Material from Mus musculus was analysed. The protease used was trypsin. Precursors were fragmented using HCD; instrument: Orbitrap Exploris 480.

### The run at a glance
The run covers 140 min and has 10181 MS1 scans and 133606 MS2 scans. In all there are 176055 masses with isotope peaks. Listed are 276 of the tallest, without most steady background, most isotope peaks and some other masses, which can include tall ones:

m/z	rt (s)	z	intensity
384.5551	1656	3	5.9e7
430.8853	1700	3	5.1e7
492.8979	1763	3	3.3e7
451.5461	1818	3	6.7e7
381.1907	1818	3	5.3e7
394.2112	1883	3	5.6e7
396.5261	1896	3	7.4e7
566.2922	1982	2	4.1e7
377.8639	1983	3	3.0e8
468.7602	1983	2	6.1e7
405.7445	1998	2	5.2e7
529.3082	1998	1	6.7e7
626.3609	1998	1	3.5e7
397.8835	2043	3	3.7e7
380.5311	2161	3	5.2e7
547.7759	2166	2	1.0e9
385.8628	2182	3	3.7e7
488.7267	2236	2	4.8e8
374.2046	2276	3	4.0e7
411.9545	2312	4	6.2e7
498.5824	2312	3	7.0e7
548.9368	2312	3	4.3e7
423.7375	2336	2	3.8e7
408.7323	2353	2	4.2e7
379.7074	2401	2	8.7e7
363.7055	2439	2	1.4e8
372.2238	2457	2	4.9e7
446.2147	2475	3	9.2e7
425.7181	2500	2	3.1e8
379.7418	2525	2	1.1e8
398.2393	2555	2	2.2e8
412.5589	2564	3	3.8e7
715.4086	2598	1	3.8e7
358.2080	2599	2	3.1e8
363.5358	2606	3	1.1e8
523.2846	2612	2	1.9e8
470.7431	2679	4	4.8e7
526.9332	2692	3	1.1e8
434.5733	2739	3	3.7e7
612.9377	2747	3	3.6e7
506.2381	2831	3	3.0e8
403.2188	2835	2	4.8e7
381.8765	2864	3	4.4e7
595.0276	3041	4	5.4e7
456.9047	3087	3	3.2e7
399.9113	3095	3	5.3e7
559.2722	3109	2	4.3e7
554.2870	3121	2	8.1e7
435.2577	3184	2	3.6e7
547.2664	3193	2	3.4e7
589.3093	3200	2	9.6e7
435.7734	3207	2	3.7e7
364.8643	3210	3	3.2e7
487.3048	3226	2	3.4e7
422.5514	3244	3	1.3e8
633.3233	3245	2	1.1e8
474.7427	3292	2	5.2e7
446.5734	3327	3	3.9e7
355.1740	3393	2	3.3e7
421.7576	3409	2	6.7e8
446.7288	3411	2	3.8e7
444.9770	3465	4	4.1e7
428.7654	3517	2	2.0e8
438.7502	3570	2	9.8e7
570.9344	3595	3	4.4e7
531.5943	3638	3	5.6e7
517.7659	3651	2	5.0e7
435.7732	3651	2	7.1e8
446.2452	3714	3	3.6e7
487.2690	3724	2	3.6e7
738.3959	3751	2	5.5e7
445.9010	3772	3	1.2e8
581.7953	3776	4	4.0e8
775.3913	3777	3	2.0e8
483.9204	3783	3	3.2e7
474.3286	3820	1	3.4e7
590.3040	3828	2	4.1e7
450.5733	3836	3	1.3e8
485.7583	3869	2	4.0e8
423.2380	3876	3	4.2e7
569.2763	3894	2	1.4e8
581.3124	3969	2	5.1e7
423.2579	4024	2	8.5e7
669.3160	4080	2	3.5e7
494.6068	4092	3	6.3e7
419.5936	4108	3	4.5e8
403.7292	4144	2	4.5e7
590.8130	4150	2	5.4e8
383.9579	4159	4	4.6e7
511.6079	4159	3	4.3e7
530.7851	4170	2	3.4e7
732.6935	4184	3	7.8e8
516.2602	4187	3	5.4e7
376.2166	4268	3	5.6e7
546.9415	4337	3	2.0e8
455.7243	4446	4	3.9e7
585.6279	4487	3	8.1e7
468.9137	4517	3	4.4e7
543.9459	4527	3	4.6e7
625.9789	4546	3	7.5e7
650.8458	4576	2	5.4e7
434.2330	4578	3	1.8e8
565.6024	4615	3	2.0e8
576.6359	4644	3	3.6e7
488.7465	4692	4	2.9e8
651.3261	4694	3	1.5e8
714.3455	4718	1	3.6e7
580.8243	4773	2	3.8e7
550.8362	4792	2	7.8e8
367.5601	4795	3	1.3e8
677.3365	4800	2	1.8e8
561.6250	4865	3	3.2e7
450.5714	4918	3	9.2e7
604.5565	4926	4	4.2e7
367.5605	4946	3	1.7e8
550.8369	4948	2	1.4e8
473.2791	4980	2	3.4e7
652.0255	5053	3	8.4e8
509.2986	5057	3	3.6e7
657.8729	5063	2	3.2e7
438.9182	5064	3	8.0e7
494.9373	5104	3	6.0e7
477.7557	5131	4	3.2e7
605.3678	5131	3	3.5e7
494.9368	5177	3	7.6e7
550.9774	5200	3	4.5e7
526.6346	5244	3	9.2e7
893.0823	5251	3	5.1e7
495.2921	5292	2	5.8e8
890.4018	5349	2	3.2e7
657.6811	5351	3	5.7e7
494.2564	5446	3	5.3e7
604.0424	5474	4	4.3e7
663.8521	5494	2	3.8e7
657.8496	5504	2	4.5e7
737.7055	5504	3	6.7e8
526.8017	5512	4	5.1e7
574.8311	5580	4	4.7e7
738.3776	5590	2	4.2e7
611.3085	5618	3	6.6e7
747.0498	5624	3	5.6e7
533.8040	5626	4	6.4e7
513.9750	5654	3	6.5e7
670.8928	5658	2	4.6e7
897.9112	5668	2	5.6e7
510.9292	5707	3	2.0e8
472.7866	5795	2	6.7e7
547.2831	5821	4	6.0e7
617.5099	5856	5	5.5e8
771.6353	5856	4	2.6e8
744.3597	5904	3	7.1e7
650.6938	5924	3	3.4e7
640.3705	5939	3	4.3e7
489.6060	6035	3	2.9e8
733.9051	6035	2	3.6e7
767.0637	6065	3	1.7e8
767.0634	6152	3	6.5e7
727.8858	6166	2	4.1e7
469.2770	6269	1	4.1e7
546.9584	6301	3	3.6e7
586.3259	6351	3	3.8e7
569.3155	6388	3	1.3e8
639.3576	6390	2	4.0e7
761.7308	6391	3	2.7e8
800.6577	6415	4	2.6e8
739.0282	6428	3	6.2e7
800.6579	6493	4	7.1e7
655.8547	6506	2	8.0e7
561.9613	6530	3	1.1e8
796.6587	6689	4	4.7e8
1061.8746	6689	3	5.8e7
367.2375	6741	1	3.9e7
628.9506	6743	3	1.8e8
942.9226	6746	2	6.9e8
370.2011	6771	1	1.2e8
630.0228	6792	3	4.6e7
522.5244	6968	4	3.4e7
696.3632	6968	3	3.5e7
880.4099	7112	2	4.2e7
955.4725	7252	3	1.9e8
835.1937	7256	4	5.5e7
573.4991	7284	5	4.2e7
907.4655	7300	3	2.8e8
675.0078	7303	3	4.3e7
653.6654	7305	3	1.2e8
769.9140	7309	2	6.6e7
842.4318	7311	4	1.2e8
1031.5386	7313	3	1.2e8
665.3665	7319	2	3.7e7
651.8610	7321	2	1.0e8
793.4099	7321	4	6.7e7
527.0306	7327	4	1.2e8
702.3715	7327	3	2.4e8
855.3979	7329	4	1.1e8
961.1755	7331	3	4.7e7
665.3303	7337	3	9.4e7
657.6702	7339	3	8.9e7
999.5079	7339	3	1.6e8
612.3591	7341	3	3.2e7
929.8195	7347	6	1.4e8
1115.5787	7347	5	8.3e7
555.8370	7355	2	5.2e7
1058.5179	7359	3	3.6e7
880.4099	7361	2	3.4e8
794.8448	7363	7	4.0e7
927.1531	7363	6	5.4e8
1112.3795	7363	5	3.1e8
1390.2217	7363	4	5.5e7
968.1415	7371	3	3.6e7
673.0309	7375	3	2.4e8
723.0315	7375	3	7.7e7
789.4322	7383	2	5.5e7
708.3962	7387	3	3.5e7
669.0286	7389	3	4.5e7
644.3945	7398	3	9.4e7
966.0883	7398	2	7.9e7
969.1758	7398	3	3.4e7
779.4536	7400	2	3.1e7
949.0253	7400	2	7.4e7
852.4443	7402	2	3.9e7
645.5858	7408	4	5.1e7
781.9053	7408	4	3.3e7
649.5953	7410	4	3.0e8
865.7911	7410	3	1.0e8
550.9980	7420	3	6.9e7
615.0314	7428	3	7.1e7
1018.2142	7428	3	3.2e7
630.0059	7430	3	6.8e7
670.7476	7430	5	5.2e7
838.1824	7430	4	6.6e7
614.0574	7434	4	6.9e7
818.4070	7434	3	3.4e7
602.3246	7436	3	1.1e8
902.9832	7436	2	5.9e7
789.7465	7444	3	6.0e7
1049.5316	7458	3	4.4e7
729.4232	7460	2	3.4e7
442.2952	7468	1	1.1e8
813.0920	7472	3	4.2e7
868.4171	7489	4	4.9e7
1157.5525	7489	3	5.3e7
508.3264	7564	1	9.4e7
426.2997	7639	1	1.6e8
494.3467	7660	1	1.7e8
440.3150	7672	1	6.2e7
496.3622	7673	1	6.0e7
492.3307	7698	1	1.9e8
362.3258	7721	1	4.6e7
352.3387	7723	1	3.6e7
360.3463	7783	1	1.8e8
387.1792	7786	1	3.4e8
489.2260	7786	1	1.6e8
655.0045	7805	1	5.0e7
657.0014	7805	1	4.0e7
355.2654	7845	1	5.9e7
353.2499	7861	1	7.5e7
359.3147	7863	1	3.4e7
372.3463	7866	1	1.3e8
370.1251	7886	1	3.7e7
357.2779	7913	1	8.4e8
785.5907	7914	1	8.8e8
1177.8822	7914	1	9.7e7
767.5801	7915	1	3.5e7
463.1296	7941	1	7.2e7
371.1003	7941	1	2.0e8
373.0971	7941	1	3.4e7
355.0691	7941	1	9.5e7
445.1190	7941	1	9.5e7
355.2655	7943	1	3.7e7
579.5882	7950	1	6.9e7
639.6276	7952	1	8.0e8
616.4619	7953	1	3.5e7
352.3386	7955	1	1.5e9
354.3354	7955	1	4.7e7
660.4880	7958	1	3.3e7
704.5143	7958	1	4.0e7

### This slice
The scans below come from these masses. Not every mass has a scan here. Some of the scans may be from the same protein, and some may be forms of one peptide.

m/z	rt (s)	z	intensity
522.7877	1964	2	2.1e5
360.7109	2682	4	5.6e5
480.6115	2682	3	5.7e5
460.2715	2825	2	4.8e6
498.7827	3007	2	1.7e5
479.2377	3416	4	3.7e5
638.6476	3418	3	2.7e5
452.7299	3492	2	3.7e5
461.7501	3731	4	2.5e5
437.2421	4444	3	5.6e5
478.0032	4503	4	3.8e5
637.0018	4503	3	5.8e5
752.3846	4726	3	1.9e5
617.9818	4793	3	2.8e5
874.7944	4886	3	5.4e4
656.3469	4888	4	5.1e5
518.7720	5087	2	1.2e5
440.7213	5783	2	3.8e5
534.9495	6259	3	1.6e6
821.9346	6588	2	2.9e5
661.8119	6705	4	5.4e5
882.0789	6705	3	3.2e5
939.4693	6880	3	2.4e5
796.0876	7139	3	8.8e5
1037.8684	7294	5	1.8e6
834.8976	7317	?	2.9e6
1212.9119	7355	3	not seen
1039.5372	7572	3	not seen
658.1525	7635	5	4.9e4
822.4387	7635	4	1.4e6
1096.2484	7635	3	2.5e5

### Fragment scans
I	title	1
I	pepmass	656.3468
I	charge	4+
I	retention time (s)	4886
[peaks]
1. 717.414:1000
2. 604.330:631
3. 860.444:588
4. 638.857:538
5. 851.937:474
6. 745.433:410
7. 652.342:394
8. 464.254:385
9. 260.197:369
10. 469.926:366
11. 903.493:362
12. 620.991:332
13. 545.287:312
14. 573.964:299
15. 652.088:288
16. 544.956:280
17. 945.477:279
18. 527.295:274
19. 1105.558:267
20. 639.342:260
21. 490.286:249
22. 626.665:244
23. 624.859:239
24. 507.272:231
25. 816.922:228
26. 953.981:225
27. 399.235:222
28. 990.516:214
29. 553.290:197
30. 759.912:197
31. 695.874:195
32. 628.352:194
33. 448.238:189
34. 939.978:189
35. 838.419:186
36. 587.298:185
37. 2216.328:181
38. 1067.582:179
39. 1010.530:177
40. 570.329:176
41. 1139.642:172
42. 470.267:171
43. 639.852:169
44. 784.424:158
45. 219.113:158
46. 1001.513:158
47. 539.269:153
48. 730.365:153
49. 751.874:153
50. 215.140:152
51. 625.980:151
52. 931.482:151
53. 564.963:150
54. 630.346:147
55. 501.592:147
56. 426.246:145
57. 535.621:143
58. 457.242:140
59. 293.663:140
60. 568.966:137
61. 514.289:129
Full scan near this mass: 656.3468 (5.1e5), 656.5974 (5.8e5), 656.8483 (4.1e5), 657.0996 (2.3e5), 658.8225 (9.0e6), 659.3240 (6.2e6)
What each peak is: 260.197 is y(2), 293.663 is y(5)-H2O 2+, 399.235 is b(3), 426.246 is b(10) 3+, 448.238 is b(7)-H2O 2+, 457.242 is b(7) 2+, 464.254 is b(11) 3+, 490.286 is y(4), 527.295 is b(4), 544.956 is b(13) 3+, 545.287 is b(13) 3+ isotope, 570.329 is b(9) 2+, 573.964 is b(14) 3+, 587.298 is y(5)-NH3, 604.330 is y(5), 630.346 is b(10)-NH3 2+, 638.857 is b(10) 2+, 652.088 is p-NH3 4+, 652.342 is p-NH3 4+ isotope, 695.874 is b(11) 2+, 717.414 is y(6), 759.912 is b(12) 2+, 784.424 is b(6), 816.922 is b(13) 2+, 851.937 is b(14)-NH3 2+, 860.444 is b(14) 2+, 903.493 is y(7), 990.516 is y(8), 1001.513 is b(16)-NH3 2+, 1139.642 is b(9)
Proposed sequence: RLEQEKELLHNQNSWLNTELK, near certain, 99%
Protein: Nucleoprotein TPR (Tpr, F6ZDS4)

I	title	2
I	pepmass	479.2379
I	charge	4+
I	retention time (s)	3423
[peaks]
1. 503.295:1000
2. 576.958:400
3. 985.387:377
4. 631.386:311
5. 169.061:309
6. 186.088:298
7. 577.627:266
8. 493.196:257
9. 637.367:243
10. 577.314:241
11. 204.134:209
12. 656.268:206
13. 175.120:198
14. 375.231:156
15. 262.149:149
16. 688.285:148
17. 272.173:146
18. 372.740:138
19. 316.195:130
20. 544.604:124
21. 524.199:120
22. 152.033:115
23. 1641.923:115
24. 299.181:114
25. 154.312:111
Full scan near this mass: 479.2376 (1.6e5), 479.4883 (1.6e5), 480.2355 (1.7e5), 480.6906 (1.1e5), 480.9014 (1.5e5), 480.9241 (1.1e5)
What each peak is: 169.061 is b(2)-NH3, 175.120 is y(1), 186.088 is b(2), 316.195 is y(5) 2+, 372.740 is y(6) 2+, 503.295 is y(4), 544.604 is y(14) 3+, 576.958 is y(15) 3+, 631.386 is y(5), 656.268 is int PGDRDD
Proposed sequence: GQPGDRDDVDDLKSQLR, very likely, 90%
Protein: Nucleoprotein TPR (Tpr, F6ZDS4)

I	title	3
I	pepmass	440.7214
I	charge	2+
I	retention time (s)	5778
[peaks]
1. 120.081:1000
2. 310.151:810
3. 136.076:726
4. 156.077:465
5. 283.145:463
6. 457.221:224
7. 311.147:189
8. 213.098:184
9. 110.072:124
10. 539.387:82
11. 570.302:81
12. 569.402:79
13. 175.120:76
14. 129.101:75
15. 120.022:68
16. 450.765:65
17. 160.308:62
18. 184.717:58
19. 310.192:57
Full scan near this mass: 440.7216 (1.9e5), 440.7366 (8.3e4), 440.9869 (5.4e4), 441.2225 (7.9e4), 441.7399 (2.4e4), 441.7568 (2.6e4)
What each peak is: 110.072 is imm H, 120.081 is imm F, 136.076 is imm Y, 156.077 is y(1), 213.098 is y(2), 283.145 is a(2), 310.151 is y(3), 457.221 is y(4), 570.302 is y(5)
Proposed sequence: FYLFPGH, near certain, 99%
Protein: Caspase-1 (Casp1, P29452)

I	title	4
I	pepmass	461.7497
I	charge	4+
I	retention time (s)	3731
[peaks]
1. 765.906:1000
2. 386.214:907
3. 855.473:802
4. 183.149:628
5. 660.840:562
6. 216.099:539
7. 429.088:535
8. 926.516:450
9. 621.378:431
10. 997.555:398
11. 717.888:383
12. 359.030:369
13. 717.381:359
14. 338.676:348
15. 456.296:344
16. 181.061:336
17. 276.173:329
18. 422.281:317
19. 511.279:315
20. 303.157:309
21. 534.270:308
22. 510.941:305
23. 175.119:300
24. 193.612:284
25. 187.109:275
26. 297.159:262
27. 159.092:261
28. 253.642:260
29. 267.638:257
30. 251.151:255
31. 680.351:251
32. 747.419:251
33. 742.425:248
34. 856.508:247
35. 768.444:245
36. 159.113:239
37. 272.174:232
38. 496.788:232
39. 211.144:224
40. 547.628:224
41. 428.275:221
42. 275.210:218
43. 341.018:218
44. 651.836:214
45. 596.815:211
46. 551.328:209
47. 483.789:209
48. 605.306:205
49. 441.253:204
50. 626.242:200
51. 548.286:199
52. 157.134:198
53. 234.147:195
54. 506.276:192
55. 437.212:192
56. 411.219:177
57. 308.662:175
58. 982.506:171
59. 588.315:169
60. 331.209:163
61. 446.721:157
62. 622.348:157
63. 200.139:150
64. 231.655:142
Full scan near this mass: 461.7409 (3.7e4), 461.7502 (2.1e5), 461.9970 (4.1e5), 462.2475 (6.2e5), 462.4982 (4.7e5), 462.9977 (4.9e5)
What each peak is: 175.119 is y(1), 193.612 is y(3) 2+, 386.214 is y(3), 496.788 is y(8) 2+, 742.425 is y(6)
Proposed sequence: TAHDSNILHIDKLPNR, very likely, 90%
Protein: WD repeat-containing protein 41 (Wdr41, Q3UDP0)

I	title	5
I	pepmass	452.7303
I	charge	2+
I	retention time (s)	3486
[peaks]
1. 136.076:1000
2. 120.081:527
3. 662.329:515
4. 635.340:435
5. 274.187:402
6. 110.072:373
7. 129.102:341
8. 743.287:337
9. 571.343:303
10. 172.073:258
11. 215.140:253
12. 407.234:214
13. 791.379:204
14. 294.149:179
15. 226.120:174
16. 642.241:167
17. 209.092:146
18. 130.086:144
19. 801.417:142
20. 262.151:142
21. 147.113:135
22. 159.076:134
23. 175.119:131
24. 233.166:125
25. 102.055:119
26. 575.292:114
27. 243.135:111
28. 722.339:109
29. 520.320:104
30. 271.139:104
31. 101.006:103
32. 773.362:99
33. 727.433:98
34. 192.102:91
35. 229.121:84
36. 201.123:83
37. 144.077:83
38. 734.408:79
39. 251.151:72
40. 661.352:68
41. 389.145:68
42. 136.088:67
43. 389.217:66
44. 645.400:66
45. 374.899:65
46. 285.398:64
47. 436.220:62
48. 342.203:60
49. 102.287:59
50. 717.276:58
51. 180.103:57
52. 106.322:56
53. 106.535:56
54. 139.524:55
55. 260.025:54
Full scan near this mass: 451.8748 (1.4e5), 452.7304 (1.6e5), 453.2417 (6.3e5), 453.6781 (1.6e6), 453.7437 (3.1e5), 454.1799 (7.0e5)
What each peak is: 102.055 is imm E, 175.119 is y(1), 215.140 is a(2), 243.135 is b(2), 274.187 is y(2), 389.145 is int SWD, 389.217 is y(3), 575.292 is y(4), 662.329 is y(5), 773.362 is y(6)-H2O, 791.379 is y(6)
Proposed sequence: LESWDVR, near certain, 99%
Protein: Docking protein 3 (Dok3, Q9QZK7)

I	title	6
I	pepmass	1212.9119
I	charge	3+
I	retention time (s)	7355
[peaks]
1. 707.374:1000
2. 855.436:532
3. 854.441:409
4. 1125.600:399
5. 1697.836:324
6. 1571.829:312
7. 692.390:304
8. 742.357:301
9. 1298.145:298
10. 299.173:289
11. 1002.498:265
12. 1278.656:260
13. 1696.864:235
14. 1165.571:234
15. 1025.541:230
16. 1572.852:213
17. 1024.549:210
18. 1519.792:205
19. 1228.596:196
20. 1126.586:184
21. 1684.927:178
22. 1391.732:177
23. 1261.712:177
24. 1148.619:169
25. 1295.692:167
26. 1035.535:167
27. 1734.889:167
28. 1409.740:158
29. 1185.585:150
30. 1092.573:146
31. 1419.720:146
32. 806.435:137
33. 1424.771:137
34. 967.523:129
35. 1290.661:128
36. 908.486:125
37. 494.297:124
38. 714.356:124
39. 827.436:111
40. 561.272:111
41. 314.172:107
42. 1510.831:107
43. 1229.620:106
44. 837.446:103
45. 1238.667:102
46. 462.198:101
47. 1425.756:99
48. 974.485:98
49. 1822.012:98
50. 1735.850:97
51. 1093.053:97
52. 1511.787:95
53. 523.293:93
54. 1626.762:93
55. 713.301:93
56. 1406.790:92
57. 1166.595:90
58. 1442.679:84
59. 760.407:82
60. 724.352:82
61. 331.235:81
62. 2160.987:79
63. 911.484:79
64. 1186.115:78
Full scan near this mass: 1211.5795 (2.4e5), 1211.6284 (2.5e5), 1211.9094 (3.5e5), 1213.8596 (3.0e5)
What each peak is: 299.173 is b(3), 462.198 is int PSNY, 523.293 is y(4), 561.272 is int PSNYV, 707.374 is y(6), 713.301 is int PDWWQ, 854.441 is y(7), 967.523 is y(8), 1024.549 is y(9), 1125.600 is y(10), 1228.596 is b(11), 1238.667 is y(11), 1278.656 is y(12)-NH3, 1295.692 is y(12), 1391.732 is y(13)-H2O, 1409.740 is y(13), 1626.762 is b(14), 1696.864 is y(16)
Proposed sequence: GQLINVMNKDDPDWWQGETNGLTGLFPSNYVK, very likely, 90%
Protein: Intersectin-2 (Itsn2, Q9Z0R6)

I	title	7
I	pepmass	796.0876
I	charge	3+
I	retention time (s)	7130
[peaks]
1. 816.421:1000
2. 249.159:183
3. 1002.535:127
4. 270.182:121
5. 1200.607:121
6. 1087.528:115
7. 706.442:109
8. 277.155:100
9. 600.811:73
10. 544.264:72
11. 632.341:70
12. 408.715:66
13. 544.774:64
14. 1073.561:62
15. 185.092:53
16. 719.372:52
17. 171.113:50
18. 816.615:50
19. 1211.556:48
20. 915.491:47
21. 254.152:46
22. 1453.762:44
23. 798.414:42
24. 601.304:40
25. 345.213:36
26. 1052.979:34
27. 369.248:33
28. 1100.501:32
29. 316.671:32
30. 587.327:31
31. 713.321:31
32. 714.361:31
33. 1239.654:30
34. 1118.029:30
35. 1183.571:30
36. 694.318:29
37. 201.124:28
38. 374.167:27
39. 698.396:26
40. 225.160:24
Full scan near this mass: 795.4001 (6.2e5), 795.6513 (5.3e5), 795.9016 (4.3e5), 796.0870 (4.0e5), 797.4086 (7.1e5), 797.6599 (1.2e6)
What each peak is: 185.092 is int PS, 316.671 is y(6) 2+, 374.167 is b(4), 408.715 is y(8) 2+, 544.264 is b(10) 2+, 600.811 is b(11) 2+, 632.341 is y(6), 719.372 is y(7), 798.414 is y(8)-H2O, 816.421 is y(8), 915.491 is y(9), 1073.561 is y(11), 1087.528 is b(10), 1200.607 is b(11), 1453.762 is b(14)-H2O
Proposed sequence: TSNALEKDLDLLASVPSPSSVSR, very likely, 90%
Protein: Stromal membrane-associated protein 2 (Smap2, Q7TN29)

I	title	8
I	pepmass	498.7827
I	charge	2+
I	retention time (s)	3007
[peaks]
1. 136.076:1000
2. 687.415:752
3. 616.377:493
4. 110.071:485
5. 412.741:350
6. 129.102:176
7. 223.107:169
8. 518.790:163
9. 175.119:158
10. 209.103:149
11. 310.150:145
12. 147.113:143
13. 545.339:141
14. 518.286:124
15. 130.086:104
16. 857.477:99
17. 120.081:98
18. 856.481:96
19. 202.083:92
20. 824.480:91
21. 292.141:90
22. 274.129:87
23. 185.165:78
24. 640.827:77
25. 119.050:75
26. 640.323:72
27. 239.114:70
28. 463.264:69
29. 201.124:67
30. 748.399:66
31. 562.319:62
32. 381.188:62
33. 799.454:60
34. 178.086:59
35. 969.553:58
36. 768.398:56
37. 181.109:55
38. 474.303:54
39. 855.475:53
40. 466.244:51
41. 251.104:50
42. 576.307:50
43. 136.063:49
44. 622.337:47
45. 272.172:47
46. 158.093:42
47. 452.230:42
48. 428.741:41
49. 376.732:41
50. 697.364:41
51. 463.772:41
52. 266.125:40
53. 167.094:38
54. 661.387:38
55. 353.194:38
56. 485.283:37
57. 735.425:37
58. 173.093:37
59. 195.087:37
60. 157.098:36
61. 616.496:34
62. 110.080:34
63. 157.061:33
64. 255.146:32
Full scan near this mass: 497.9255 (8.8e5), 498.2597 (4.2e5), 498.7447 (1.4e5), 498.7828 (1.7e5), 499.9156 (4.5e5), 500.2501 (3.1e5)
What each peak is: 110.071 is imm H, 158.093 is y(1)-NH3, 175.119 is y(1), 452.230 is b(4), 545.339 is y(5), 622.337 is b(6), 735.425 is b(7)
Proposed sequence: KGEHLGLSR, very likely, 85%
Protein: Protein ZNF365 (Znf365, Q8BG89)

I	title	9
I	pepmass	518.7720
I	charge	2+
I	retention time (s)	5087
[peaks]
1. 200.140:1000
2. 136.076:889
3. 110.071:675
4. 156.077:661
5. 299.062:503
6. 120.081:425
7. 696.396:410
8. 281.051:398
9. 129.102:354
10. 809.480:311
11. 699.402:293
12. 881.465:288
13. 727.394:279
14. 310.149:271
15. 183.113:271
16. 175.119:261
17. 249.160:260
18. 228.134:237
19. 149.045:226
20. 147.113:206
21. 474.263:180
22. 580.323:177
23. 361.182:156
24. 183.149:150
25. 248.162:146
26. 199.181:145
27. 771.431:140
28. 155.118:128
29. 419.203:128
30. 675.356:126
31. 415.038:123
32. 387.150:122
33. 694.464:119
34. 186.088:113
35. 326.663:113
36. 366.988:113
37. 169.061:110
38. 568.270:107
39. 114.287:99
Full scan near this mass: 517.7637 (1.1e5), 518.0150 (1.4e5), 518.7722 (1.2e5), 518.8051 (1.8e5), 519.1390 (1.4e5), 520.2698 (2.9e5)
What each peak is: 110.071 is imm H, 120.081 is imm F, 136.076 is imm Y, 156.077 is y(1), 310.149 is y(3), 580.323 is b(4), 727.394 is b(5), 881.465 is b(7)
Proposed sequence: RFYLFPGH, likely, 75%
Protein: Caspase-1 (Casp1, P29452), if the peptide is right

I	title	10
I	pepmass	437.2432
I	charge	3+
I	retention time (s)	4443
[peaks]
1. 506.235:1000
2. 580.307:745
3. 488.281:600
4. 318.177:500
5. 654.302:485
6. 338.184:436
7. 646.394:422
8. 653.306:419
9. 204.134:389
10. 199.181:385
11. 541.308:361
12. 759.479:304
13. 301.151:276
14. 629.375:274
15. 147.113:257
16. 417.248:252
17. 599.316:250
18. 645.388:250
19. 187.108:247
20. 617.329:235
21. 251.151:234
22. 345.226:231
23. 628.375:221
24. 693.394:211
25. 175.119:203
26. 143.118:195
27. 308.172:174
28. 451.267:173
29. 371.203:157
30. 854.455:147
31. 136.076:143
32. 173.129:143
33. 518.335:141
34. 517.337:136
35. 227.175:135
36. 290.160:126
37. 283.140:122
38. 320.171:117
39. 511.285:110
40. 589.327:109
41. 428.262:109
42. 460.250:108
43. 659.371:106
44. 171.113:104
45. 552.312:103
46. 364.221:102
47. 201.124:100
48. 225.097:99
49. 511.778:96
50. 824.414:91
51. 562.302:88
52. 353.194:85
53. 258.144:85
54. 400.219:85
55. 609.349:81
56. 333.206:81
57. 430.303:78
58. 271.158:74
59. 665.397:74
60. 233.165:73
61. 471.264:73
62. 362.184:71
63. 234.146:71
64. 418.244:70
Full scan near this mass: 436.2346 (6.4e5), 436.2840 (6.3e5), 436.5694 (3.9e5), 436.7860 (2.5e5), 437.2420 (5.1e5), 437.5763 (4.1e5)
What each peak is: 147.113 is y(1), 173.129 is a(2), 187.108 is y(2)-NH3, 201.124 is b(2), 204.134 is y(2), 301.151 is y(3)-NH3, 318.177 is y(3), 320.171 is b(3)-H2O, 338.184 is b(3), 400.219 is y(4)-NH3, 417.248 is y(4), 451.267 is b(4), 471.264 is y(5)-NH3, 488.281 is y(5), 552.312 is a(5), 562.302 is b(5)-H2O, 580.307 is b(5), 599.316 is y(6)-H2O, 617.329 is y(6), 665.397 is a(6), 693.394 is b(6)
Proposed sequence: SLHLELEAVNGK, near certain, 99%
Protein: Intersectin-2 (Itsn2, Q9Z0R6)
Looks chimeric with: RFSDFLGLHSK, charge 3, m/z 436.23; its peaks: 234.146 is y(2), 371.203 is y(3), 506.235 is b(4), 541.308 is y(5), 653.306 is b(5)

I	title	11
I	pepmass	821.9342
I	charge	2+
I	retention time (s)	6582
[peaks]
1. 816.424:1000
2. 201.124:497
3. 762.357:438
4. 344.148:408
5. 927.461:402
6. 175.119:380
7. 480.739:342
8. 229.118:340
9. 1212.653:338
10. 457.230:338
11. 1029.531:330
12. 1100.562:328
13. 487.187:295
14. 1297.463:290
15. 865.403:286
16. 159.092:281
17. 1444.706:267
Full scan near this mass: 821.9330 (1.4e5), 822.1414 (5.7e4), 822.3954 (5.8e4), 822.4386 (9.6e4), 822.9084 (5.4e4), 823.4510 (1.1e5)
Relative to scan 7, the neutral mass is about 743.39 Da lighter. Shared peaks include that scan's y(8). Moved by the same mass: scan 7's b(10) to 344.148 (b(3) here), b(11) to 457.230 (b(4) here).
What each peak is: 175.119 is y(1), 201.124 is a(2), 229.118 is b(2), 344.148 is b(3), 457.230 is b(4), 816.424 is y(8)
Proposed sequence: DLDLLASVPSPSSVSR, likely, 80%
Protein: Stromal membrane-associated protein 2 (Smap2, Q7TN29), if the peptide is right

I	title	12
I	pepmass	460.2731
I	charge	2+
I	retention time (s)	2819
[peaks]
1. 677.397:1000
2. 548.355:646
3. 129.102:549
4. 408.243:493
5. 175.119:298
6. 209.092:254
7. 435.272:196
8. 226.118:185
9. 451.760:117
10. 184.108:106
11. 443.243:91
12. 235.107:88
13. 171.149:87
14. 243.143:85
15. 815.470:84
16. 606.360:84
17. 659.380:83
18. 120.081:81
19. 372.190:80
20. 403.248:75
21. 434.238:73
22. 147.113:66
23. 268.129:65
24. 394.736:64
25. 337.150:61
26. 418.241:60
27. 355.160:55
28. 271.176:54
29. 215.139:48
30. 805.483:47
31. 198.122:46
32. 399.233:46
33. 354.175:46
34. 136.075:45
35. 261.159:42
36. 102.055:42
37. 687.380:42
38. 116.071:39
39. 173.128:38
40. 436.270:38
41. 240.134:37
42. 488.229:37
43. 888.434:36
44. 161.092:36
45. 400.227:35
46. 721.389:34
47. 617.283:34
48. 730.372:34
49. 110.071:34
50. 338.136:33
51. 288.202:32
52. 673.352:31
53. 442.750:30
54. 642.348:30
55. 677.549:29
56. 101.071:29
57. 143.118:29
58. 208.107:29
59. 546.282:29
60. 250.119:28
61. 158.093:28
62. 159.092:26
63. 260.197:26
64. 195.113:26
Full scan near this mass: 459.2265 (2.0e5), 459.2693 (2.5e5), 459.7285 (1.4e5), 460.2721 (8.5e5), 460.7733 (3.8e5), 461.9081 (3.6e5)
What each peak is: 102.055 is imm E, 120.081 is imm F, 158.093 is y(1)-NH3, 175.119 is y(1), 226.118 is b(2)-NH3, 243.143 is b(2), 261.159 is int IF, 271.176 is y(2)-NH3, 288.202 is y(2), 354.175 is b(3)-H2O, 355.160 is b(3)-NH3, 372.190 is b(3), 394.736 is y(6)-NH3 2+, 403.248 is y(6) 2+, 418.241 is y(3)-NH3, 435.272 is y(3), 451.760 is p-NH3 2+, 548.355 is y(4), 659.380 is y(5)-H2O, 677.397 is y(5), 805.483 is y(6)
Proposed sequence: NKEIFLR, very likely, 95%
Protein: Heat shock protein HSP 90-beta (Hsp90ab1, P11499) (or a close relative)

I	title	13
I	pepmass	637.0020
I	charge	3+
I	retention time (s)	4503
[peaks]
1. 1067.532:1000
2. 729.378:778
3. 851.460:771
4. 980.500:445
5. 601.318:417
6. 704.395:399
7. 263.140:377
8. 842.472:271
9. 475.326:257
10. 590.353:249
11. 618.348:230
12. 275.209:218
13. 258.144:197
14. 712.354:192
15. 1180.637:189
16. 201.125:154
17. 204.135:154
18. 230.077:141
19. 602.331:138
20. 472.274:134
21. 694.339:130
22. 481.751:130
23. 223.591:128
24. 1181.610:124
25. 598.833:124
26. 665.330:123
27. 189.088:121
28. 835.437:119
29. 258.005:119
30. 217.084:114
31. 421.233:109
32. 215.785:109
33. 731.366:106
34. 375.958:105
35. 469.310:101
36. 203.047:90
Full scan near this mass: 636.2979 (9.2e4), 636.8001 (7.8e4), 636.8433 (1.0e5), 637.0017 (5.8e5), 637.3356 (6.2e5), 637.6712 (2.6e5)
What each peak is: 189.088 is int SE-CO, 201.125 is int LS, 217.084 is int SE, 230.077 is int ND, 258.144 is b(2), 275.209 is y(2), 472.274 is b(4), 475.326 is y(4), 481.751 is y(8)-H2O 2+, 590.353 is y(5), 601.318 is b(5), 704.395 is y(6), 712.354 is b(6)-NH3, 729.378 is b(6), 842.472 is b(7), 851.460 is y(7), 980.500 is y(8), 1067.532 is y(9), 1180.637 is y(10)
Proposed sequence: KETLEQLSEFNDSLKK, near certain, 99%
Protein: Protein LZIC (Lzic, Q8K3C3)

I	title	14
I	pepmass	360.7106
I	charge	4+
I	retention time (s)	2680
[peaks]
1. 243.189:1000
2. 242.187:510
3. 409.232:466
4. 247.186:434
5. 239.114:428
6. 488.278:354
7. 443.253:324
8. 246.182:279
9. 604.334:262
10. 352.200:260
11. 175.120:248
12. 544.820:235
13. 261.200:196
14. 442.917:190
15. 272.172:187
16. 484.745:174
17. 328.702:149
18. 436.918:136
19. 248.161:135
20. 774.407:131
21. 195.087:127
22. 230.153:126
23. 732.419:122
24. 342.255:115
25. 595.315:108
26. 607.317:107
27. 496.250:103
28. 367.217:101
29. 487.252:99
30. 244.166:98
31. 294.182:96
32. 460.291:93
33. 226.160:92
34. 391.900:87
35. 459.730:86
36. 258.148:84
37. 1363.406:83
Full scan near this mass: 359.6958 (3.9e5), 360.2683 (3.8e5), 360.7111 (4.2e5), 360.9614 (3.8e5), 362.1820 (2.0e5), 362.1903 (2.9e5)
What each peak is: 230.153 is y(2)-H2O, 248.161 is y(2), 352.200 is b(3), 409.232 is y(11) 3+, 442.917 is y(12) 3+, 488.278 is y(9) 2+, 544.820 is y(10) 2+, 604.334 is y(5), 732.419 is y(6)
Proposed sequence: ITHLSGVKDQLTK, near certain, 99%
Protein: Nucleoprotein TPR (Tpr, F6ZDS4)

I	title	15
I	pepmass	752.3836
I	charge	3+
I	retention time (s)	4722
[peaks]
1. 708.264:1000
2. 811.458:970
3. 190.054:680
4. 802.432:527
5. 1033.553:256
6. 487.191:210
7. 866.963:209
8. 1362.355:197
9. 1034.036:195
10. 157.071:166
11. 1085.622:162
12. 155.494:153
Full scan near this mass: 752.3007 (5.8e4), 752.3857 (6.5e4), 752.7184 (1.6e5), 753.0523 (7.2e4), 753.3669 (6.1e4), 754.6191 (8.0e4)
What each peak is: 190.054 is b(1), 487.191 is b(4)-H2O, 802.432 is y(6), 811.458 is y(14) 2+, 866.963 is y(15)-H2O 2+, 1033.553 is y(18) 2+, 1085.622 is y(9)
Proposed sequence: (+42.01)-M(+15.99)ESVEPPVKDGILYQQHVK, toss-up, 60%
Protein: Docking protein 3 (Dok3, Q9QZK7), if the peptide is right

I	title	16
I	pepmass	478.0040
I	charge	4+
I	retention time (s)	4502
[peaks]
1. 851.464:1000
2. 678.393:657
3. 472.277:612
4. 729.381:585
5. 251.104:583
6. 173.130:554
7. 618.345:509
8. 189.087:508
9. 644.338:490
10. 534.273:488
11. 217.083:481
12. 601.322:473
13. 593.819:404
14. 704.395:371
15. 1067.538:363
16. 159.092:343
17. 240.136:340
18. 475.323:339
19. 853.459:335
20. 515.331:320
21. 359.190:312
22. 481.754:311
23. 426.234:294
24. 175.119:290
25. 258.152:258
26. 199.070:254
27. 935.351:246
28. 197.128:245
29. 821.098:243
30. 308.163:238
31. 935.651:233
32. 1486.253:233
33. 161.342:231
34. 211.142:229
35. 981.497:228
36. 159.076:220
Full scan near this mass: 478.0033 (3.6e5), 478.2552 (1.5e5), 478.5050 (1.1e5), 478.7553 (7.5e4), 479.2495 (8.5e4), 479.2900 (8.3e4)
Same neutral mass as scan 13, at another charge and at about the same time. Shared peaks include that scan's b(4), b(5), b(6), y(4), y(6), y(7) and y(9).
What each peak is: 240.136 is b(2)-H2O, 359.190 is b(3), 426.234 is y(7) 2+, 472.277 is b(4), 475.323 is y(4), 481.754 is y(8)-H2O 2+, 534.273 is y(9) 2+, 601.322 is b(5), 704.395 is y(6), 729.381 is b(6), 851.464 is y(7), 1067.538 is y(9)
Proposed sequence: KETLEQLSEFNDSLKK, near certain, 99%
Protein: Protein LZIC (Lzic, Q8K3C3)

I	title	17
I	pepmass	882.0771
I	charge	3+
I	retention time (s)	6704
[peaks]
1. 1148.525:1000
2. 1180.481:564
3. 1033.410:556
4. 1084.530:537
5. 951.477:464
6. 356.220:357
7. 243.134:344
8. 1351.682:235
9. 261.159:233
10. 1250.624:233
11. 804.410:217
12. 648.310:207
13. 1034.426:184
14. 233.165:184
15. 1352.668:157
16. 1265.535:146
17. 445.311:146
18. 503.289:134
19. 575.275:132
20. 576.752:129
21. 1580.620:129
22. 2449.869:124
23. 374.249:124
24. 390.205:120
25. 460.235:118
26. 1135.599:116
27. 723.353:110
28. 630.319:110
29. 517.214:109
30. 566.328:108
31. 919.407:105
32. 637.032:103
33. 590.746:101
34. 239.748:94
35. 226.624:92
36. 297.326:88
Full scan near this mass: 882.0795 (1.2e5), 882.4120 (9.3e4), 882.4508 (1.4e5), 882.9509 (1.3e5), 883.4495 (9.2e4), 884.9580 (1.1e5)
What each peak is: 390.205 is int IFE, 445.311 is y(4), 517.214 is b(9) 2+, 590.746 is b(10) 2+, 804.410 is y(7), 951.477 is y(8), 1033.410 is b(9), 1034.426 is b(18)-NH3 2+, 1135.599 is y(10), 1180.481 is b(10), 1250.624 is y(11), 1351.682 is y(12)
Proposed sequence: DSVRDSEEDFLTDAIFEDDGIKK, very likely, 90%
Protein: Caspase-1 (Casp1, P29452)

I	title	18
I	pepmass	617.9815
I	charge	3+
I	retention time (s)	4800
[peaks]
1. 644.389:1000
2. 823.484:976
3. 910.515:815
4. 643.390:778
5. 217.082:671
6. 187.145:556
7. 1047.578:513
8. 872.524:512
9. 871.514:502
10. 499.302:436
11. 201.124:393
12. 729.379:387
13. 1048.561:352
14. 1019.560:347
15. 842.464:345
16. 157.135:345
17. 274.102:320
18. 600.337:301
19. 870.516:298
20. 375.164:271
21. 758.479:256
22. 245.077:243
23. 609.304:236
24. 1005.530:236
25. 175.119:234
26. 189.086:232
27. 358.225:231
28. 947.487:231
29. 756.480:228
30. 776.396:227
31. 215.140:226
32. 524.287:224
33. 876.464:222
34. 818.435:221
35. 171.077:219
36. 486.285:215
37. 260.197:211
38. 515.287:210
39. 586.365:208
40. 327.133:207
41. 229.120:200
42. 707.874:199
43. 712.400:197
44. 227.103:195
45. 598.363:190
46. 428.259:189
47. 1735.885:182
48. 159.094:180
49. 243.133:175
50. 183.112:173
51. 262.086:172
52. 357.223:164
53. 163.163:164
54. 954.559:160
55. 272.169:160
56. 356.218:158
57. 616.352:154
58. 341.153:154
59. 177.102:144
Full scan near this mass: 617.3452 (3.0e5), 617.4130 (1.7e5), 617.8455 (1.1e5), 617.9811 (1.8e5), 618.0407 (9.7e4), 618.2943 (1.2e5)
What each peak is: 175.119 is y(1), 189.086 is a(2), 217.082 is b(2), 272.169 is y(2), 274.102 is b(3), 428.259 is y(4), 499.302 is y(5), 515.287 is y(10)-H2O 2+, 524.287 is y(10) 2+, 598.363 is y(6), 616.352 is y(12) 2+, 707.874 is y(14)-NH3 2+, 818.435 is y(16) 2+, 823.484 is y(8), 910.515 is y(9), 1047.578 is y(10)
Proposed sequence: TDGFAEAIHSPQVAGVPR, near certain, 99%
Protein: Nucleoprotein TPR (Tpr, F6ZDS4)

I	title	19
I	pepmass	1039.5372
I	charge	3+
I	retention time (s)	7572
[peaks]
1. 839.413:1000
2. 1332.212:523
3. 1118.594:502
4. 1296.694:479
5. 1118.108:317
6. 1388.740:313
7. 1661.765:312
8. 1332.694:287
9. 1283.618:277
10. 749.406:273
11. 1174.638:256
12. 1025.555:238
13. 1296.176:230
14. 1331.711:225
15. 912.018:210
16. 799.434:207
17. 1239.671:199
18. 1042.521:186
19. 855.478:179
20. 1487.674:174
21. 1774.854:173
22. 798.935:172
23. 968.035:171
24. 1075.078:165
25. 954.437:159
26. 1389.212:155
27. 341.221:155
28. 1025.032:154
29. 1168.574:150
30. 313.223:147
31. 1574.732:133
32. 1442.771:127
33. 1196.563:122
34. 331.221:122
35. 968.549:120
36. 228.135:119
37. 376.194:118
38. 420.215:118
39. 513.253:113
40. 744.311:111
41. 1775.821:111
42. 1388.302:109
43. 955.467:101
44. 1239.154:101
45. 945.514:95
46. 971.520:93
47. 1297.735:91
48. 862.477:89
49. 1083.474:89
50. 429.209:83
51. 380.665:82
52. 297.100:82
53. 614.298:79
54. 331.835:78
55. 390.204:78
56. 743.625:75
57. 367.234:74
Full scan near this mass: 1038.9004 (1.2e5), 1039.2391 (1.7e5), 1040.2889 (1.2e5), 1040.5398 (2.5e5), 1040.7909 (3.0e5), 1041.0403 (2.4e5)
What each peak is: 376.194 is y(3), 390.204 is int LFE, 420.215 is y(7) 2+, 513.253 is y(4), 614.298 is y(5), 839.413 is y(7), 954.437 is y(8), 1083.474 is y(9), 1168.574 is y(21) 2+, 1196.563 is y(10), 1283.618 is y(11), 1487.674 is y(13), 1574.732 is y(14), 1661.765 is y(15), 1774.854 is y(16)
Proposed sequence: KDLVVLLFETALLSSGFSLEDPQTHSNR, very likely, 90%
Protein: Heat shock protein HSP 90-beta (Hsp90ab1, P11499)

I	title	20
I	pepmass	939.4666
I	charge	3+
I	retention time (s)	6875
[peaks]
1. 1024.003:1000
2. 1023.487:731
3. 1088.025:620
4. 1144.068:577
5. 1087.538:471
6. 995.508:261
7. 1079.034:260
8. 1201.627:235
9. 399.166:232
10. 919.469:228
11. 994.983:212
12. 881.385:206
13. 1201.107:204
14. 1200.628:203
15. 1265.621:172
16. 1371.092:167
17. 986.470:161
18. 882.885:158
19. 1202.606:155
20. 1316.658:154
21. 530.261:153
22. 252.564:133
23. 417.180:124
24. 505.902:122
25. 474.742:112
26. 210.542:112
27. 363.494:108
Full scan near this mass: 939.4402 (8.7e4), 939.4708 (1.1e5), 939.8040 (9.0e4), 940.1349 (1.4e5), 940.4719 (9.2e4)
What each peak is: 399.166 is b(3)-H2O, 417.180 is b(3), 530.261 is b(4), 919.469 is y(7), 986.470 is y(17)-NH3 2+, 994.983 is y(17) 2+, 1023.487 is y(18) 2+, 1079.034 is y(19)-NH3 2+, 1087.538 is y(19) 2+, 1144.068 is y(20) 2+, 1200.628 is y(21) 2+
Proposed sequence: WTELLQGPSAATREEIDWTTNELR, very likely, 90%
Protein: Syntaxin-6 (Stx6, Q9JKK1)

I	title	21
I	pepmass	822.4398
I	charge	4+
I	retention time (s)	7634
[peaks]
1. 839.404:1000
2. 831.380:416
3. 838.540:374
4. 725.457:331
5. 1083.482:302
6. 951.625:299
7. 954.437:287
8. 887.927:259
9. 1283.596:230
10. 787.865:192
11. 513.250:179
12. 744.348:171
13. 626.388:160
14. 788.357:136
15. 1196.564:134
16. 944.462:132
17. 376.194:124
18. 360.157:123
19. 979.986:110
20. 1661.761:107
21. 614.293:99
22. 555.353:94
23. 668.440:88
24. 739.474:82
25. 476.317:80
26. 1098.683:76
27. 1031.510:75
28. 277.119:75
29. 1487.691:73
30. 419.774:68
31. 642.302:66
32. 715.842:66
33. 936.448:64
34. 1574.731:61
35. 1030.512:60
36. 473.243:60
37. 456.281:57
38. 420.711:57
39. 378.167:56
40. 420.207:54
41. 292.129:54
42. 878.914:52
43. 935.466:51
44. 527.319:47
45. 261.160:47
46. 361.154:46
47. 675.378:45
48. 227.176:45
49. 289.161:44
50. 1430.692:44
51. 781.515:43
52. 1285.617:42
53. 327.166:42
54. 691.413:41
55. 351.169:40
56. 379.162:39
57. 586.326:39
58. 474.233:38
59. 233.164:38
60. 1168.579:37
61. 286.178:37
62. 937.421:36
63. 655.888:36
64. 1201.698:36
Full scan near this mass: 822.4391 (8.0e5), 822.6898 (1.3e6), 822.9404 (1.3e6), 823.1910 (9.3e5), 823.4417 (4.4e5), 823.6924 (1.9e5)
Against scan 19, the neutral mass is about 170.14 Da heavier. The peaks in common include scan 19's y(8), y(9), y(10), y(11), y(13), y(14), y(15) and y(21) 2+.
What each peak is: 227.176 is int LL, 233.164 is int LF-CO, 261.160 is int LF, 277.119 is int FE, 286.178 is int TAL, 289.161 is y(2), 292.129 is int SGF, 327.166 is int PQT, 360.157 is int FET-H2O, 376.194 is y(3), 378.167 is int FET, 379.162 is int SSGF, 419.774 is b(8) 2+, 420.207 is y(7) 2+, 420.711 is y(7) 2+ isotope, 456.281 is int VKDL, 476.317 is b(9) 2+, 513.250 is y(4), 527.319 is b(5), 614.293 is y(5), 626.388 is b(6), 642.302 is y(11) 2+, 655.888 is b(12)-H2O 2+, 691.413 is b(13)-H2O 2+, 715.842 is y(12) 2+, 725.457 is b(7), 744.348 is y(13) 2+, 787.865 is y(14) 2+, 831.380 is y(15) 2+, 838.540 is b(8), 839.404 is y(7), 878.914 is y(16)-H2O 2+, 887.927 is y(16) 2+, 935.466 is y(17)-H2O 2+, 937.421 is y(8)-NH3, 944.462 is y(17) 2+, 951.625 is b(9), 954.437 is y(8), 979.986 is y(18) 2+, 1030.512 is y(19) 2+, 1083.482 is y(9), 1098.683 is b(10), 1168.579 is y(21) 2+, 1196.564 is y(10), 1283.596 is y(11), 1487.691 is y(13), 1574.731 is y(14), 1661.761 is y(15)
Proposed sequence: AVKDLVVLLFETALLSSGFSLEDPQTHSNR, near certain, 99%
Protein: Heat shock protein HSP 90-beta (Hsp90ab1, P11499)

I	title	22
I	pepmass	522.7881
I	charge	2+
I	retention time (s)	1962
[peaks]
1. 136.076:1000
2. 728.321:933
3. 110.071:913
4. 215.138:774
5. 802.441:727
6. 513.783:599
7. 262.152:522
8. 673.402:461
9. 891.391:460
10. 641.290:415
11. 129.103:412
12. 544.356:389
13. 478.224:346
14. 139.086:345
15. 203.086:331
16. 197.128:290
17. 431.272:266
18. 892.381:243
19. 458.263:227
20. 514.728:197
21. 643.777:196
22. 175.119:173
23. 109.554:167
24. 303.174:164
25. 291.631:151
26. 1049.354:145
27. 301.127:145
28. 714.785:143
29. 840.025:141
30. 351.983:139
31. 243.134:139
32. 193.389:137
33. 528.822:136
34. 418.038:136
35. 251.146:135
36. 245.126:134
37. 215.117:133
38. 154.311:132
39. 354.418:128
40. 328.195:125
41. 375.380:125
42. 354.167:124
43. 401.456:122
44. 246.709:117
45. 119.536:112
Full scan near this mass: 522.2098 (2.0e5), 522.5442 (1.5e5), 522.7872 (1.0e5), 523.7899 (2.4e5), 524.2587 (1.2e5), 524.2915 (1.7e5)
What each peak is: 175.119 is y(1), 215.138 is a(2), 243.134 is b(2), 303.174 is y(2), 328.195 is y(5)-H2O 2+, 354.167 is b(3)-H2O, 431.272 is y(3), 458.263 is y(7) 2+, 513.783 is p-H2O 2+, 544.356 is y(4), 673.402 is y(5), 802.441 is y(6)
Proposed sequence: EIEELKQR, near certain, 99%
Protein: Nucleoprotein TPR (Tpr, F6ZDS4)

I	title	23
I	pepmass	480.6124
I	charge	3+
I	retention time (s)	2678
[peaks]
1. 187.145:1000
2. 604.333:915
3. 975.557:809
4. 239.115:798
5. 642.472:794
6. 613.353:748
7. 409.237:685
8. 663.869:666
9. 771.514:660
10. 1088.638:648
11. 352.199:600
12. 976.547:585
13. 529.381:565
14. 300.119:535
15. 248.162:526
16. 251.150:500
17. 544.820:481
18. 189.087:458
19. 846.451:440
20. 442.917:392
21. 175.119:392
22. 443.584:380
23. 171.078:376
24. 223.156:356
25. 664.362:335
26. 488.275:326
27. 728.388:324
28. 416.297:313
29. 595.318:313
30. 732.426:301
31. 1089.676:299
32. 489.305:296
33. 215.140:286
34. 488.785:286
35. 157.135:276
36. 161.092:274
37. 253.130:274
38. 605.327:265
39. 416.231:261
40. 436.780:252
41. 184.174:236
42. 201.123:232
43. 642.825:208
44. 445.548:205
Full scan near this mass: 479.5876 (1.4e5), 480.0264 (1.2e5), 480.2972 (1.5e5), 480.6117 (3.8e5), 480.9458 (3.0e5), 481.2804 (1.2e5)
The same neutral mass as scan 14, at another charge and at about the same time. Shared peaks include scan 14's b(3), y(2), y(5), y(6), y(9) 2+, y(10) 2+, y(11) 3+ and y(12) 3+.
What each peak is: 187.145 is a(2), 215.140 is b(2), 248.162 is y(2), 352.199 is b(3), 409.237 is y(11) 3+, 442.917 is y(12) 3+, 488.275 is y(9) 2+, 489.305 is y(4), 544.820 is y(10) 2+, 604.333 is y(5), 613.353 is y(11) 2+, 663.869 is y(12) 2+, 732.426 is y(6), 975.557 is y(9), 1088.638 is y(10)
Proposed sequence: ITHLSGVKDQLTK, near certain, 99%
Protein: Nucleoprotein TPR (Tpr, F6ZDS4)

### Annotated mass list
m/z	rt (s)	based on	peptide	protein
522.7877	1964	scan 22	EIEELKQR	Tpr
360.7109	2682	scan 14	ITHLSGVKDQLTK	Tpr
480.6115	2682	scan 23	ITHLSGVKDQLTK	Tpr
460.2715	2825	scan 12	NKEIFLR	Hsp90ab1 (or a close relative)
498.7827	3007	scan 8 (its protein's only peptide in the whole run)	KGEHLGLSR	Znf365 (rests on one peptide)
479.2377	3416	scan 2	GQPGDRDDVDDLKSQLR	Tpr
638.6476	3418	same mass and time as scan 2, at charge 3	GQPGDRDDVDDLKSQLR	Tpr
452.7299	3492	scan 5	LESWDVR	Dok3
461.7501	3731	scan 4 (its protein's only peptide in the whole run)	TAHDSNILHIDKLPNR	Wdr41 (rests on one peptide)
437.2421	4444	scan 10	SLHLELEAVNGK	Itsn2
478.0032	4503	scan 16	KETLEQLSEFNDSLKK	Lzic
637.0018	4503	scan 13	KETLEQLSEFNDSLKK	Lzic
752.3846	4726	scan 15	(+42.01)-M(+15.99)ESVEPPVKDGILYQQHVK (uncertain)	Dok3, if the peptide is right
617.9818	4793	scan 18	TDGFAEAIHSPQVAGVPR	Tpr
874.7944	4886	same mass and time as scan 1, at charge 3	RLEQEKELLHNQNSWLNTELK	Tpr
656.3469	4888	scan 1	RLEQEKELLHNQNSWLNTELK	Tpr
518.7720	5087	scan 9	RFYLFPGH (uncertain)	Casp1, if the peptide is right
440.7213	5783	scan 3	FYLFPGH	Casp1
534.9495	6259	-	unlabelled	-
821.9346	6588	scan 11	DLDLLASVPSPSSVSR (uncertain)	Smap2, if the peptide is right
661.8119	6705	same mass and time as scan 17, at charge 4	DSVRDSEEDFLTDAIFEDDGIKK	Casp1
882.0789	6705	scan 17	DSVRDSEEDFLTDAIFEDDGIKK	Casp1
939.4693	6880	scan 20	WTELLQGPSAATREEIDWTTNELR	Stx6
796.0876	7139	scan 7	TSNALEKDLDLLASVPSPSSVSR	Smap2
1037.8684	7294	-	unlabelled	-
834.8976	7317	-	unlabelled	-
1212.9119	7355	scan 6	GQLINVMNKDDPDWWQGETNGLTGLFPSNYVK	Itsn2
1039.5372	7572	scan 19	KDLVVLLFETALLSSGFSLEDPQTHSNR	Hsp90ab1
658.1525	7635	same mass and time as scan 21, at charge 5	AVKDLVVLLFETALLSSGFSLEDPQTHSNR	Hsp90ab1
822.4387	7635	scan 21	AVKDLVVLLFETALLSSGFSLEDPQTHSNR	Hsp90ab1
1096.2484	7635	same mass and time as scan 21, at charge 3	AVKDLVVLLFETALLSSGFSLEDPQTHSNR	Hsp90ab1

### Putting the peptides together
- Scans 1, 2, 14, 18, 22 and 23: 5 peptides of Nucleoprotein TPR (Tpr, F6ZDS4). These scans cover residues 256-276, 1000-1016, 1634-1654 and 2214-2231 of its 2431 residues.
- Scans 3 and 17: 2 peptides of Caspase-1 (Casp1, P29452). These scans cover residues 296-318 and 396-402 of its 402 residues. Scan 9 may belong here too.
- Scans 6 and 10: 2 peptides of Intersectin-2 (Itsn2, Q9Z0R6). These scans cover residues 491-502 and 1112-1143 of its 1659 residues.
- Scans 12, 19 and 21: 3 peptides of Heat shock protein HSP 90-beta (Hsp90ab1, P11499). These scans cover residues 35-41 and 650-679 of its 724 residues. 1 of the peptides could also come from a close relative.